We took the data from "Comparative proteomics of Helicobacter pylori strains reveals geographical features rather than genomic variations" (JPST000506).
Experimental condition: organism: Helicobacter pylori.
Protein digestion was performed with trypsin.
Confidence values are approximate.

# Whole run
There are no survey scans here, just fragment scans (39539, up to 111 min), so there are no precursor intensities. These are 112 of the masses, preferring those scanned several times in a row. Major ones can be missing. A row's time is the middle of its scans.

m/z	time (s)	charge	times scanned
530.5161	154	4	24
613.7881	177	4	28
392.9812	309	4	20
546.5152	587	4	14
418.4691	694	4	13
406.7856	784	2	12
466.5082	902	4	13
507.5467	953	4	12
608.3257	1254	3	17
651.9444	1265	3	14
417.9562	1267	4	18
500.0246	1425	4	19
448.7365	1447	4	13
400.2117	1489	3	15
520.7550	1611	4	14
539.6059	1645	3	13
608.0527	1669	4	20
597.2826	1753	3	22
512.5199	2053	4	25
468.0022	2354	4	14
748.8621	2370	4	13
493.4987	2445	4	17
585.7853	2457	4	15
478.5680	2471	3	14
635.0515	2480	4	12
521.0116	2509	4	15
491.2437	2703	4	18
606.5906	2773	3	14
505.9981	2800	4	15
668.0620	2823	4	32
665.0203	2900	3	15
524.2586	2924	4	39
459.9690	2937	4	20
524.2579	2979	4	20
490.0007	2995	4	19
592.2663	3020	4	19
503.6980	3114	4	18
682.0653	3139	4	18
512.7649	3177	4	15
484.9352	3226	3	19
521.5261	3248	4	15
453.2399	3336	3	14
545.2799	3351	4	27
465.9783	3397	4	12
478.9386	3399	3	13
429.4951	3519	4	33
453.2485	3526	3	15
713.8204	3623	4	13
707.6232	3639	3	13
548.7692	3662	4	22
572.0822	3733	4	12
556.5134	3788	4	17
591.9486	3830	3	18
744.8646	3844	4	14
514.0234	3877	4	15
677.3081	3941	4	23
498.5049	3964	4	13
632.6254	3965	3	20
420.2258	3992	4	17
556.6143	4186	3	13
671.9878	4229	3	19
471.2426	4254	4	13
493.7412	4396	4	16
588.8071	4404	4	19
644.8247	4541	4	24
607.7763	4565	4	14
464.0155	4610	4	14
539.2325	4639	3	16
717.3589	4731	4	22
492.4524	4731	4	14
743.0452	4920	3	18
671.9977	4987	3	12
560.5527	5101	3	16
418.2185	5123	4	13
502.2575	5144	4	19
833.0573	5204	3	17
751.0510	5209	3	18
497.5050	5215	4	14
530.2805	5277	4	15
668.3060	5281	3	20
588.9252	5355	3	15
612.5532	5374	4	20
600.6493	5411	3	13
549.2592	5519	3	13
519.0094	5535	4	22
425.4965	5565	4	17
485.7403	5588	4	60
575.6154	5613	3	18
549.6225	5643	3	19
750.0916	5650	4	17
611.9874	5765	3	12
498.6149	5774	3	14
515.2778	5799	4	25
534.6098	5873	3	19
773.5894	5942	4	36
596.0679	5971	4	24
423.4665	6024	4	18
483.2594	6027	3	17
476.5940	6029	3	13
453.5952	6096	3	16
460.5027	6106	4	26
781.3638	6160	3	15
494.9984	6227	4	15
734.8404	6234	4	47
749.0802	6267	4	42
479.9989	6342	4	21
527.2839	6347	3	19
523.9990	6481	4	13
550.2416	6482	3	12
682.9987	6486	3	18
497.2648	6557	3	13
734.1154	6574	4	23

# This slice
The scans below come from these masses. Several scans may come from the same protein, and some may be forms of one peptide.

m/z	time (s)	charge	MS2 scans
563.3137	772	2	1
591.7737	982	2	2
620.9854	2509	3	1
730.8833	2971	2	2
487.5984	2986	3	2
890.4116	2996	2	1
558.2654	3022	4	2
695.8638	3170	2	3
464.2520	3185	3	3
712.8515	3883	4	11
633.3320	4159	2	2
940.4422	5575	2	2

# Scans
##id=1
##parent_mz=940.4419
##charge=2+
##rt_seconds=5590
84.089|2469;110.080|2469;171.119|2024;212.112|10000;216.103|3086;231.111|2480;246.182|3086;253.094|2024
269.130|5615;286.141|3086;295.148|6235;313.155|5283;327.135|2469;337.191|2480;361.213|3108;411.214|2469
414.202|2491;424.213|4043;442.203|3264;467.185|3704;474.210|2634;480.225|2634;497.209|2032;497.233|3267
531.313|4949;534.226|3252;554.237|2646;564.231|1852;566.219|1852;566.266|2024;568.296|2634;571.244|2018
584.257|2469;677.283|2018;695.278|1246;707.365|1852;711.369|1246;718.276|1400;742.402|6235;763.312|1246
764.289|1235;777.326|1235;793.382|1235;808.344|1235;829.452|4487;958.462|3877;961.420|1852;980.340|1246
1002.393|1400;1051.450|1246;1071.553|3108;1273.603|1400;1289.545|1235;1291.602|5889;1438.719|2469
Match: PNTEFGYIESPNGLDVK
Match confidence: very strong
Competing matches: none
Fragment ions:
m/z 246.182: y2 +VK
m/z 361.213: y3 +D
m/z 531.313: y5 +GL
m/z 742.402: y7 +PN
m/z 829.452: y8 +S
m/z 958.462: y9 +E
m/z 1071.553: y10 +I
m/z 1291.602: y12 +GY
m/z 1438.719: y13 +F
m/z 313.155: b3 +PNT
m/z 442.203: b4 +E
m/z 1051.450: b9
m/z 1273.603: y12-H2O
m/z 711.369: y13-NH3²⁺
m/z 295.148: b3-H2O
m/z 571.244: b5-H2O
m/z 414.202: a4
m/z 286.141: internal GLD
m/z 497.209: internal EFGY
m/z 497.233: internal PNGLD

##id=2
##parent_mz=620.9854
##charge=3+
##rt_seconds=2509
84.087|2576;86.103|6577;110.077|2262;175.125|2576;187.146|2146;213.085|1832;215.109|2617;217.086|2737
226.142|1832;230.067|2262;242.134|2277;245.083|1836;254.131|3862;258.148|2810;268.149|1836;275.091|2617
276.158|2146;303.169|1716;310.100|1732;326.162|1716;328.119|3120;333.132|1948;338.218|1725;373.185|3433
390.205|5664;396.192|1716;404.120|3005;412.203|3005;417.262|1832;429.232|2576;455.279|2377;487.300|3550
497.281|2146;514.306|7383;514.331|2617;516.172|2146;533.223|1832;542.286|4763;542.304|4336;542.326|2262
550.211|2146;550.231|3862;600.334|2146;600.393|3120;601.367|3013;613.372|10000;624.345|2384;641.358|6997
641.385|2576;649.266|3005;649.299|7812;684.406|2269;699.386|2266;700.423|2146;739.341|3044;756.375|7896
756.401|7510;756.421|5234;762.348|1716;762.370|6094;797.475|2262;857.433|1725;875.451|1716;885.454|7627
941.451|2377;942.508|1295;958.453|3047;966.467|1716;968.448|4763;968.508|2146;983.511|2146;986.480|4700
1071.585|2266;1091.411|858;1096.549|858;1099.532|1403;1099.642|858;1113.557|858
Match: RNASLVDETLIVC[Carbamidomethyl]NEK
Match confidence: very strong
Competing matches: none
Fragment ions:
m/z 276.158: y2 +EK
m/z 390.205: y3 +N
m/z 550.231: y4 +C[Carbamidomethyl]
m/z 649.299: y5 +V
m/z 762.370: y6 +I
m/z 875.451: y7 +L
m/z 429.232: b4
m/z 215.109: b4²⁺
m/z 542.304: b5 +L
m/z 641.385: b6 +V
m/z 756.401: b7 +D
m/z 885.454: b8 +E
m/z 986.480: b9 +T
m/z 1099.532: b10 +L
m/z 258.148: y2-H2O
m/z 373.185: y3-NH3
m/z 533.223: y4-NH3
m/z 857.433: y7-H2O
m/z 254.131: b2-NH3
m/z 412.203: b4-NH3
m/z 624.345: b6-NH3
m/z 968.508: b9-H2O
m/z 514.306: a5
m/z 613.372: a6
m/z 1071.585: a10
m/z 404.120: internal C[Carbamidomethyl]NE

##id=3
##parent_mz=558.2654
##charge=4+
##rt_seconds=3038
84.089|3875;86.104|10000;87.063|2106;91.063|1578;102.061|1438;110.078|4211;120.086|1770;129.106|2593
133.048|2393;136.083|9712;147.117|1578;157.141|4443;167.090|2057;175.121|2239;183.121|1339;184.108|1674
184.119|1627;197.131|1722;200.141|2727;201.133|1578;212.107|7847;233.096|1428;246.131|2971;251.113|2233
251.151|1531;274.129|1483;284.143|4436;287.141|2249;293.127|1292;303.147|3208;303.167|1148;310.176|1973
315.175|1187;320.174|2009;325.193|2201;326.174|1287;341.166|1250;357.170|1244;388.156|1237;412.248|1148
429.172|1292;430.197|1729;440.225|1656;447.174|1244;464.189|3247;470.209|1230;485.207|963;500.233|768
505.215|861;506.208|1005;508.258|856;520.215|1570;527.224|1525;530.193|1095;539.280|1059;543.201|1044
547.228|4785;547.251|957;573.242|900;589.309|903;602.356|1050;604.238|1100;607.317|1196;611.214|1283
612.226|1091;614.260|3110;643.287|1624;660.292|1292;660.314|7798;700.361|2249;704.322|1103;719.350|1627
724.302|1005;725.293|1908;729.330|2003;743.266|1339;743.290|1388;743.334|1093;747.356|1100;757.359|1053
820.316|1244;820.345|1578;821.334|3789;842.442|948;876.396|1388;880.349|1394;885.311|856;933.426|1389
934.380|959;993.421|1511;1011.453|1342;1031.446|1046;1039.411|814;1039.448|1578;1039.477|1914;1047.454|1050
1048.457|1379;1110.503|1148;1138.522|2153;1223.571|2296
Match: VYRPWGSYEVLHESGC[Carbamidomethyl]YK
Match confidence: strong
Competing matches: none
Fragment ions:
m/z 147.117: y1 +K
m/z 310.176: y2 +Y
m/z 470.209: y3 +C[Carbamidomethyl]
m/z 527.224: y4 +G
m/z 614.260: y5 +S
m/z 743.290: y6 +E
m/z 880.349: y7 +H
m/z 993.421: y8 +L
m/z 1138.522: b9
m/z 725.293: y6-H2O

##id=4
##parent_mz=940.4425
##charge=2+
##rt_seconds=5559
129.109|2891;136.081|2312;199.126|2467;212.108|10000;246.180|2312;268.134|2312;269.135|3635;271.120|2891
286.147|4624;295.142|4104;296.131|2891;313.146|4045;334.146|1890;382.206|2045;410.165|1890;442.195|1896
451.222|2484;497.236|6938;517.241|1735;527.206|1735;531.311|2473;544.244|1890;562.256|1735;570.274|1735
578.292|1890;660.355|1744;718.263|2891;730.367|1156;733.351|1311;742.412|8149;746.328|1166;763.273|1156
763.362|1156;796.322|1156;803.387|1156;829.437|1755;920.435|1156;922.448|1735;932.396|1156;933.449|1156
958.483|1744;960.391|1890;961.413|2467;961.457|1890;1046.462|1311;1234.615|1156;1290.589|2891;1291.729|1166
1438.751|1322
Same precursor as scan 1. The peaks in common include scan 1's b3, b4, y2, y5, y7, y8 and y9.
Match: PNTEFGYIESPNGLDVK
Match confidence: very strong
Competing matches: none
Fragment ions:
m/z 246.180: y2 +VK
m/z 531.311: y5 +GLD
m/z 742.412: y7 +PN
m/z 829.437: y8 +S
m/z 958.483: y9 +E
m/z 1234.615: y11 +YI
m/z 1438.751: y13 +FG
m/z 212.108: b2 +PN
m/z 313.146: b3 +T
m/z 442.195: b4 +E
m/z 922.448: b8
m/z 295.142: b3-H2O
m/z 296.131: b3-NH3
m/z 382.206: internal PNGL
m/z 497.236: internal PNGLD

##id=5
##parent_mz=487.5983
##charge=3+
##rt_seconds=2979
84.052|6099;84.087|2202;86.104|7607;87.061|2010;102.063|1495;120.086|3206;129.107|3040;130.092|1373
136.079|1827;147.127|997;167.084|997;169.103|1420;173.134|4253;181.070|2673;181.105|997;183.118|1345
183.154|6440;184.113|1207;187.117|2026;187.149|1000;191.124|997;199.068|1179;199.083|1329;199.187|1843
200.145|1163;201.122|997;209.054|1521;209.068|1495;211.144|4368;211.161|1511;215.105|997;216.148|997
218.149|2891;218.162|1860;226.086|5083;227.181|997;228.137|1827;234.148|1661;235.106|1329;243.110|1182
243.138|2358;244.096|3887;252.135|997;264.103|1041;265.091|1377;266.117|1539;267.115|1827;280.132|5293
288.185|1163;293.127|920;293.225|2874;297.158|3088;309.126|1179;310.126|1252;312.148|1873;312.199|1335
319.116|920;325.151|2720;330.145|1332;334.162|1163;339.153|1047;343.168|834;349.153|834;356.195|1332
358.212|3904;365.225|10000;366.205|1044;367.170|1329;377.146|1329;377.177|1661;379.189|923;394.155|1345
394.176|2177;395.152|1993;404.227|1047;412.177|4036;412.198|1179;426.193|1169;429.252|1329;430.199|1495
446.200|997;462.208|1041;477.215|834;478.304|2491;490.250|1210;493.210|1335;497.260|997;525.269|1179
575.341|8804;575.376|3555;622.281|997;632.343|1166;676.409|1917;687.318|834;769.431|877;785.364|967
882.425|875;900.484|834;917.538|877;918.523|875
Match: ENVSLNQTPIFAK
Match confidence: very strong
Competing matches: none
Fragment ions:
m/z 218.149: y2 +AK
m/z 365.225: y3 +F
m/z 183.118: y3²⁺
m/z 478.304: y4 +I
m/z 575.341: y5 +P
m/z 288.185: y5²⁺
m/z 676.409: y6 +T
m/z 918.523: y8 +NQ
m/z 244.096: b2 +EN
m/z 343.168: b3 +V
m/z 430.199: b4 +S
m/z 785.364: b7 +LNQ
m/z 129.107: y1-H2O
m/z 130.092: y1-NH3
m/z 200.145: y2-H2O
m/z 201.122: y2-NH3
m/z 900.484: y8-H2O
m/z 226.086: b2-H2O
m/z 325.151: b3-H2O
m/z 412.177: b4-H2O
m/z 525.269: b5-H2O
m/z 312.199: internal TPI
m/z 356.195: internal LNQ
m/z 358.212: internal PIF
m/z 429.252: internal PIFA

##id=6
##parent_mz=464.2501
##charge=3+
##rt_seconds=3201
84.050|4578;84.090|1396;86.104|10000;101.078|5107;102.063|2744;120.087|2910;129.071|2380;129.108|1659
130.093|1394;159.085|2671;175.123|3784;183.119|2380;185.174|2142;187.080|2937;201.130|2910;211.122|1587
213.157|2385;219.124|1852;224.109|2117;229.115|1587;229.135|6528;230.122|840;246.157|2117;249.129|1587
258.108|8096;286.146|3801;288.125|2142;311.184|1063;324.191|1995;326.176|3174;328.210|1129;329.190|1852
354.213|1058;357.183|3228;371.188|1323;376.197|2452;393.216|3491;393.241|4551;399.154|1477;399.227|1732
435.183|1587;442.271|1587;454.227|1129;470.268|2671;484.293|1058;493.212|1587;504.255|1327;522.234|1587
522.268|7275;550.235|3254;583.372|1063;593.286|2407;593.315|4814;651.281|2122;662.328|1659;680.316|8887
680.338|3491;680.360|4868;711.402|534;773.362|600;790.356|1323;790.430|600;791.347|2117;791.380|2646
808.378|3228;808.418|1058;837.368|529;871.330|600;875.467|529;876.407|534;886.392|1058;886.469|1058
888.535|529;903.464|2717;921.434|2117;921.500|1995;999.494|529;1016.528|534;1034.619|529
Match: IGEVALQSAEFAR
Match confidence: very strong
Competing matches: none
Fragment ions:
m/z 175.123: y1 +R
m/z 246.157: y2 +A
m/z 393.216: y3 +F
m/z 522.268: y4 +E
m/z 593.315: y5 +A
m/z 680.338: y6 +S
m/z 808.378: y7 +Q
m/z 921.500: y8 +L
m/z 399.227: b4
m/z 470.268: b5 +A
m/z 711.402: b7 +LQ
m/z 229.135: y2-NH3
m/z 376.197: y3-NH3
m/z 504.255: y4-H2O
m/z 662.328: y6-H2O
m/z 790.356: y7-H2O
m/z 791.380: y7-NH3
m/z 903.464: y8-H2O
m/z 442.271: a5
m/z 286.146: internal GEV
m/z 288.125: internal SAE
m/z 357.183: internal GEVA
m/z 435.183: internal SAEF

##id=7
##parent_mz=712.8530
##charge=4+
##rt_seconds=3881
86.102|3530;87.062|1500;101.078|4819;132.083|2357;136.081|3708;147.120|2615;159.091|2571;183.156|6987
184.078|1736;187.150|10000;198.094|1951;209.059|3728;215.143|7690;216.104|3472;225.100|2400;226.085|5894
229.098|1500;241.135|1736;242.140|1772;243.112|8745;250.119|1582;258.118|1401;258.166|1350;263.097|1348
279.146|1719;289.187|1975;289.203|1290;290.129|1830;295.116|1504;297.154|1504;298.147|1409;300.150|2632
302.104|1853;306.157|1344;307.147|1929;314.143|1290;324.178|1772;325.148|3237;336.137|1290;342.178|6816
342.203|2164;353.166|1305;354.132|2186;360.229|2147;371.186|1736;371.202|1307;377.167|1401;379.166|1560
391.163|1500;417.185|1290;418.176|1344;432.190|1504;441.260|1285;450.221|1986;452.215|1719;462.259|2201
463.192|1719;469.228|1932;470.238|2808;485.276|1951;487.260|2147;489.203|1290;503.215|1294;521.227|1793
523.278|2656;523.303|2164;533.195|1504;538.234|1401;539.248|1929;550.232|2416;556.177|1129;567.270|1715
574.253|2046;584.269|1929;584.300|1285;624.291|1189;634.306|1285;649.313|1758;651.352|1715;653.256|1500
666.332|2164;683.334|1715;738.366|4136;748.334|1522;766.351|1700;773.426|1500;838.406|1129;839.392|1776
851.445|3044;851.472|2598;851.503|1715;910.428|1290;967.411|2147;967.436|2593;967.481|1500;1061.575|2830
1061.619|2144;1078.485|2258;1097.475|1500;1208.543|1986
Match: no peptide assigned

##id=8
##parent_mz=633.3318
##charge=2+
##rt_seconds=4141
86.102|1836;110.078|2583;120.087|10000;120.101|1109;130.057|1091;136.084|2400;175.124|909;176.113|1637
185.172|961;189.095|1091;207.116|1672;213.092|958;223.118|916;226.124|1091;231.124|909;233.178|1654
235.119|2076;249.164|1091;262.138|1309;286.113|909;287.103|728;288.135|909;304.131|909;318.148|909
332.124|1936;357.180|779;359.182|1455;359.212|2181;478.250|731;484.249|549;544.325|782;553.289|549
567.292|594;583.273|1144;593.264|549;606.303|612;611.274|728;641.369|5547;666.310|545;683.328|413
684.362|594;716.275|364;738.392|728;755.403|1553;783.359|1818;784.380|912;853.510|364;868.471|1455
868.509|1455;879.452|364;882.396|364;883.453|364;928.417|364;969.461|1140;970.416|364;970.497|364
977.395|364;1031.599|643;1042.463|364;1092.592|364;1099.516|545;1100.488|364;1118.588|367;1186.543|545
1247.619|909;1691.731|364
Match: FSYLNPAGIGAR
Match confidence: very strong
Competing matches: none
Fragment ions:
m/z 175.124: y1 +R
m/z 544.325: y6
m/z 641.369: y7 +P
m/z 755.403: y8 +N
m/z 868.509: y9 +L
m/z 1031.599: y10 +Y
m/z 1118.588: y11 +S
m/z 235.119: b2 +FS
m/z 738.392: y8-NH3
m/z 120.087: a1
m/z 207.116: a2

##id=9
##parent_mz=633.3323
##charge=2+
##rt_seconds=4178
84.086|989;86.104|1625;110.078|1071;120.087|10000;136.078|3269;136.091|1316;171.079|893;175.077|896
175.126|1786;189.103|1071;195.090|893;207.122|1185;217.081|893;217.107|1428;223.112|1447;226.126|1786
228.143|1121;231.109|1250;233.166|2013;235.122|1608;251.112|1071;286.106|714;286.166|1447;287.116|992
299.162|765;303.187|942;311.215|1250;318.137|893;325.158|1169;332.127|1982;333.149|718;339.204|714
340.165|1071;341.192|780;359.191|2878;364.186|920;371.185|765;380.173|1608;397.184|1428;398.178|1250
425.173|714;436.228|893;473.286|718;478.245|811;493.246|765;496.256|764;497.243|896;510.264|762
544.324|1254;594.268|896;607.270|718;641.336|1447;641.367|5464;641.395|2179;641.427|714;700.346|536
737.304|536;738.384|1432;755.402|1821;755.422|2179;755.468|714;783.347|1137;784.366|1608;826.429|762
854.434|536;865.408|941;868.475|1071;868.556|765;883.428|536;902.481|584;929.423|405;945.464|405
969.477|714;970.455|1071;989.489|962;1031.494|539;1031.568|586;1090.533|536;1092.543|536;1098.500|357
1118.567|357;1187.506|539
Same precursor as scan 8. The peaks in common include scan 8's y1, y6, y7 and y11.
Match: FSYLNPAGIGAR
Match confidence: very strong
Competing matches: none
Fragment ions:
m/z 175.126: y1 +R
m/z 303.187: y3 +GA
m/z 473.286: y5 +GI
m/z 544.324: y6 +A
m/z 641.367: y7 +P
m/z 755.422: y8 +N
m/z 868.475: y9 +L
m/z 1031.568: y10 +Y
m/z 1118.567: y11 +S
m/z 398.178: b3 +FSY
m/z 228.143: y2-H2O
m/z 738.384: y8-NH3
m/z 380.173: b3-H2O
m/z 493.246: b4-H2O
m/z 607.270: b5-H2O
m/z 945.464: b9-H2O
m/z 207.122: a2
m/z 339.204: internal PAGI
m/z 340.165: internal NPAG
m/z 364.186: internal SYL
m/z 136.078: Imm-Y
Looks chimeric with: DSFLFTSESVTEGHPDK [z=3] - y3 359.191, y4 496.256, y9 969.477, y10 1098.500

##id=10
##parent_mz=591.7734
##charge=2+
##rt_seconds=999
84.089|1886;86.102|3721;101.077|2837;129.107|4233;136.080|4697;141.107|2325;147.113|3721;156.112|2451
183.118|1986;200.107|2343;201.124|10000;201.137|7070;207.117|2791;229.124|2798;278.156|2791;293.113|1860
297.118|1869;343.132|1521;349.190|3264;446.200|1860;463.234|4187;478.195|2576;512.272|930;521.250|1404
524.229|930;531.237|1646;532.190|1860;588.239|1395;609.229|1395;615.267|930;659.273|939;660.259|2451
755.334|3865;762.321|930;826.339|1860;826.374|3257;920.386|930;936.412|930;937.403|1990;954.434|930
Match: DIQAYENAMK
Match confidence: weak
Competing matches: DLQAYENAMK [weak]
Fragment ions for the leading candidate:
m/z 147.113: y1 +K
m/z 278.156: y2 +M
m/z 349.190: y3 +A
m/z 463.234: y4 +N
m/z 755.334: y6 +YE
m/z 826.374: y7 +A
m/z 954.434: y8 +Q
m/z 446.200: y4-NH3
m/z 936.412: y8-H2O
m/z 937.403: y8-NH3
m/z 201.124: a2
m/z 478.195: internal AYEN

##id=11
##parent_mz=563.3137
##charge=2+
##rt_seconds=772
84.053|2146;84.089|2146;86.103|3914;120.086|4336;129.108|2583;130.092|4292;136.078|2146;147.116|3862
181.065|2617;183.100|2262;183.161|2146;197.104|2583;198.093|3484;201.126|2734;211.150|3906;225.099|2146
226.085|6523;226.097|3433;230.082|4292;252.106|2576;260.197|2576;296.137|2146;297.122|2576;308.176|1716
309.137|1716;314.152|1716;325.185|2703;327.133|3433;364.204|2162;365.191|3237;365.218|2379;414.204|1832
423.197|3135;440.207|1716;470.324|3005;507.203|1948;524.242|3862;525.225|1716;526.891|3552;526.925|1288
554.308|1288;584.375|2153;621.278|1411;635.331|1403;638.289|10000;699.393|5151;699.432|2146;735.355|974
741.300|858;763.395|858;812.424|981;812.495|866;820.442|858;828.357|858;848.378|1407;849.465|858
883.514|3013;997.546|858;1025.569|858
Match: QNALDNPLIK
Match confidence: very strong
Competing matches: none
Fragment ions:
m/z 147.116: y1 +K
m/z 260.197: y2 +I
m/z 470.324: y4 +PL
m/z 584.375: y5 +N
m/z 699.393: y6 +D
m/z 812.495: y7 +L
m/z 883.514: y8 +A
m/z 997.546: y9 +N
m/z 314.152: b3 +QNA
m/z 225.099: b2-H2O
m/z 226.085: b2-NH3
m/z 296.137: b3-H2O
m/z 297.122: b3-NH3
m/z 524.242: b5-H2O
m/z 525.225: b5-NH3
m/z 638.289: b6-H2O
m/z 735.355: b7-H2O
m/z 554.308: parent-H2O²⁺
m/z 325.185: internal NPL
m/z 327.133: internal DNP
m/z 414.204: internal NALD
m/z 440.207: internal LDNP

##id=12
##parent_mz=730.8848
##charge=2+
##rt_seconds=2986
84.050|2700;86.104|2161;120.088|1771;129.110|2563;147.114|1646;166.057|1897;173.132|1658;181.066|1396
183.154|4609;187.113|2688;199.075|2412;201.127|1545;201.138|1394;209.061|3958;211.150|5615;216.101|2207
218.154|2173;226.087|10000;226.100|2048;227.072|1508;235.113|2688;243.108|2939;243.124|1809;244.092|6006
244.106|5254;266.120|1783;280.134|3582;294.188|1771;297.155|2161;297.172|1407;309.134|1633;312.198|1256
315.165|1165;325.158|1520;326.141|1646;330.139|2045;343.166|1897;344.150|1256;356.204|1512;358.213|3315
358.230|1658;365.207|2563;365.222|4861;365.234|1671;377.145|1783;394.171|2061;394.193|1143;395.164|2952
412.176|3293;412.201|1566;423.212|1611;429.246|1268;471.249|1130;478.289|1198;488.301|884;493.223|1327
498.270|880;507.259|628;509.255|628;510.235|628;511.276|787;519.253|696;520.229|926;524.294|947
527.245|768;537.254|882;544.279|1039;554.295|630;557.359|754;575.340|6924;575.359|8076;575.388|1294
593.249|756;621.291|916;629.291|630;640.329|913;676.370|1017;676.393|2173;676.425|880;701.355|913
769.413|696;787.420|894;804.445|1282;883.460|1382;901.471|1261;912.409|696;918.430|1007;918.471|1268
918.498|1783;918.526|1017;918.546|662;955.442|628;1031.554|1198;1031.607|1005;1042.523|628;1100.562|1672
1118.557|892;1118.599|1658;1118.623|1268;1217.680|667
Same neutral mass as scan 5, in a different charge state and at about the same time. Shared peaks include that scan's b2, b3, y2, y3 and y6.
Match: ENVSLNQTPIFAK
Match confidence: very strong
Competing matches: none
Fragment ions:
m/z 147.114: y1 +K
m/z 218.154: y2 +A
m/z 365.222: y3 +F
m/z 478.289: y4 +I
m/z 575.359: y5 +P
m/z 676.393: y6 +T
m/z 804.445: y7 +Q
m/z 918.498: y8 +N
m/z 1031.607: y9 +L
m/z 1118.623: y10 +S
m/z 1217.680: y11 +V
m/z 244.092: b2 +EN
m/z 343.166: b3 +V
m/z 201.127: y2-NH3
m/z 787.420: y7-NH3
m/z 901.471: y8-NH3
m/z 226.087: b2-H2O
m/z 227.072: b2-NH3
m/z 325.158: b3-H2O
m/z 326.141: b3-NH3
m/z 412.176: b4-H2O
m/z 216.101: a2
m/z 315.165: a3
m/z 312.198: internal TPI
m/z 358.213: internal PIF
m/z 429.246: internal PIFA

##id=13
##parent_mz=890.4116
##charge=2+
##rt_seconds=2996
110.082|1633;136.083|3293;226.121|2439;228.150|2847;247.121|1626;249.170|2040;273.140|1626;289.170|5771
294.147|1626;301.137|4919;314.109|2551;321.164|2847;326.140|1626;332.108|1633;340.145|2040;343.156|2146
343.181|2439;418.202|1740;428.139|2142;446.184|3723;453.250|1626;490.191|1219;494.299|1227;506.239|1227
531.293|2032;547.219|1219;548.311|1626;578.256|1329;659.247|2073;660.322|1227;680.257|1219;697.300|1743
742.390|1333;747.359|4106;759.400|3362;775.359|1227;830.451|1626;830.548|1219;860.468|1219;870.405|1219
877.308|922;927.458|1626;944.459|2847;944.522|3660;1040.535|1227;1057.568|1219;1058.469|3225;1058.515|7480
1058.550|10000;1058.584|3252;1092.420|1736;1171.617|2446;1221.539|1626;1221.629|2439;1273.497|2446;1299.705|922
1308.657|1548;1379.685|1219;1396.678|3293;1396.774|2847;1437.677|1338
Match: LNDESYPTISLEENR
Match confidence: very strong
Competing matches: none
Fragment ions:
m/z 289.170: y2 +NR
m/z 418.202: y3 +E
m/z 660.322: y5 +LE
m/z 747.359: y6 +S
m/z 860.468: y7 +I
m/z 1058.550: y9 +PT
m/z 1221.629: y10 +Y
m/z 1308.657: y11 +S
m/z 1437.677: y12 +E
m/z 343.156: b3 +LND
m/z 944.459: y8-NH3
m/z 1040.535: y9-H2O
m/z 326.140: b3-NH3
m/z 332.108: internal DES
Looks chimeric with: HYYTDQSSQYPQNLNAPNPLYR [z=3] - y4 548.311, b5 680.257, y7 830.451, y9 1057.568, y10 1171.617, b10 1273.497

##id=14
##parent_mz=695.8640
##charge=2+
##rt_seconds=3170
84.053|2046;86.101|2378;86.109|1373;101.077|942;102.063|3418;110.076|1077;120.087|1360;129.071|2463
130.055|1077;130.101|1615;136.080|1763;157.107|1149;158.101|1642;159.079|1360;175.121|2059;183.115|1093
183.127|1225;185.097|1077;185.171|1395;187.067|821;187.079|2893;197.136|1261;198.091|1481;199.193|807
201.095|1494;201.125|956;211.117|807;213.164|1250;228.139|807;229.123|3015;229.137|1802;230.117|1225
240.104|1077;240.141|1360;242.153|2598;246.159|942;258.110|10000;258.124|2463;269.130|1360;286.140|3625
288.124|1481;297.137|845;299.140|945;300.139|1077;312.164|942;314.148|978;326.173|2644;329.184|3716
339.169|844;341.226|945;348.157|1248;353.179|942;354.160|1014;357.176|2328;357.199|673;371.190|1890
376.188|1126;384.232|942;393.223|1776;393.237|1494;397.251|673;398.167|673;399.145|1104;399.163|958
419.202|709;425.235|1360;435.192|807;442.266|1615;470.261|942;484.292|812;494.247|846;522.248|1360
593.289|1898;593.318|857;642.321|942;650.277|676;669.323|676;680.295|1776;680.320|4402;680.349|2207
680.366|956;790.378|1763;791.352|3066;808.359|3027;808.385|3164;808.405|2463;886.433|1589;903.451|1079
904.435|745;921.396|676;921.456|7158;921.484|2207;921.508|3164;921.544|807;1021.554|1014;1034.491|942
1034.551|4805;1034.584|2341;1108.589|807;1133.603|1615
The same neutral mass as scan 6, at another charge. The peaks in common include scan 6's b5, y1, y2, y3, y5, y6, y7 and y8.
Match: IGEVALQSAEFAR
Match confidence: very strong
Competing matches: none
Fragment ions:
m/z 175.121: y1 +R
m/z 246.159: y2 +A
m/z 393.223: y3 +F
m/z 522.248: y4 +E
m/z 593.318: y5 +A
m/z 680.349: y6 +S
m/z 808.385: y7 +Q
m/z 921.484: y8 +L
m/z 470.261: b5
m/z 157.107: y1-H2O
m/z 229.123: y2-NH3
m/z 376.188: y3-NH3
m/z 790.378: y7-H2O
m/z 791.352: y7-NH3
m/z 903.451: y8-H2O
m/z 904.435: y8-NH3
m/z 442.266: a5

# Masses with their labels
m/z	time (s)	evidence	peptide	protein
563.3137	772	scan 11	QNALDNPLIK	RNA polymerase factor sigma-54 (A0ABD7CC26)
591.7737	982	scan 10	DIQAYENAMK (I or L uncertain)	mannose-1-phosphate guanylyltransferase (A0A7K1NZY4)
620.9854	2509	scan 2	RNASLVDETLIVC[Carbamidomethyl]NEK	mannose-1-phosphate guanylyltransferase (A0A7K1NZY4)
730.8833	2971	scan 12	ENVSLNQTPIFAK	mannose-1-phosphate guanylyltransferase (A0A7K1NZY4)
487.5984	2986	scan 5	ENVSLNQTPIFAK	mannose-1-phosphate guanylyltransferase (A0A7K1NZY4)
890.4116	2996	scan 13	LNDESYPTISLEENR	RNA polymerase factor sigma-54 (A0ABD7CC26)
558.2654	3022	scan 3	VYRPWGSYEVLHESGC[Carbamidomethyl]YK	mannose-1-phosphate guanylyltransferase (A0A7K1NZY4)
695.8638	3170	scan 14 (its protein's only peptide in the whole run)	IGEVALQSAEFAR	TMEM205-like domain-containing protein (A0A2A6XEL9) (rests on one peptide)
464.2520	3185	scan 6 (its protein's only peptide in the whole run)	IGEVALQSAEFAR	TMEM205-like domain-containing protein (A0A2A6XEL9) (rests on one peptide)
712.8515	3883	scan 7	unassigned	-
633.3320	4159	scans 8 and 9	FSYLNPAGIGAR	RNA polymerase factor sigma-54 (A0ABD7CC26)
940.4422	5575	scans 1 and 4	PNTEFGYIESPNGLDVK	mannose-1-phosphate guanylyltransferase (A0A7K1NZY4)

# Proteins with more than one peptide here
- Scans 1, 2, 3, 4, 5, 10 and 12: 5 peptides of mannose-1-phosphate guanylyltransferase (F7218_03420, A0A7K1NZY4). These scans cover residues 44-59, 116-125, 146-162, 283-295 and 357-374 of its 470 residues.
- Scans 8, 9, 11 and 13: 3 peptides of RNA polymerase factor sigma-54 (HGK51_03485, A0ABD7CC26). These scans cover residues 38-47, 139-150 and 235-249 of its 414 residues.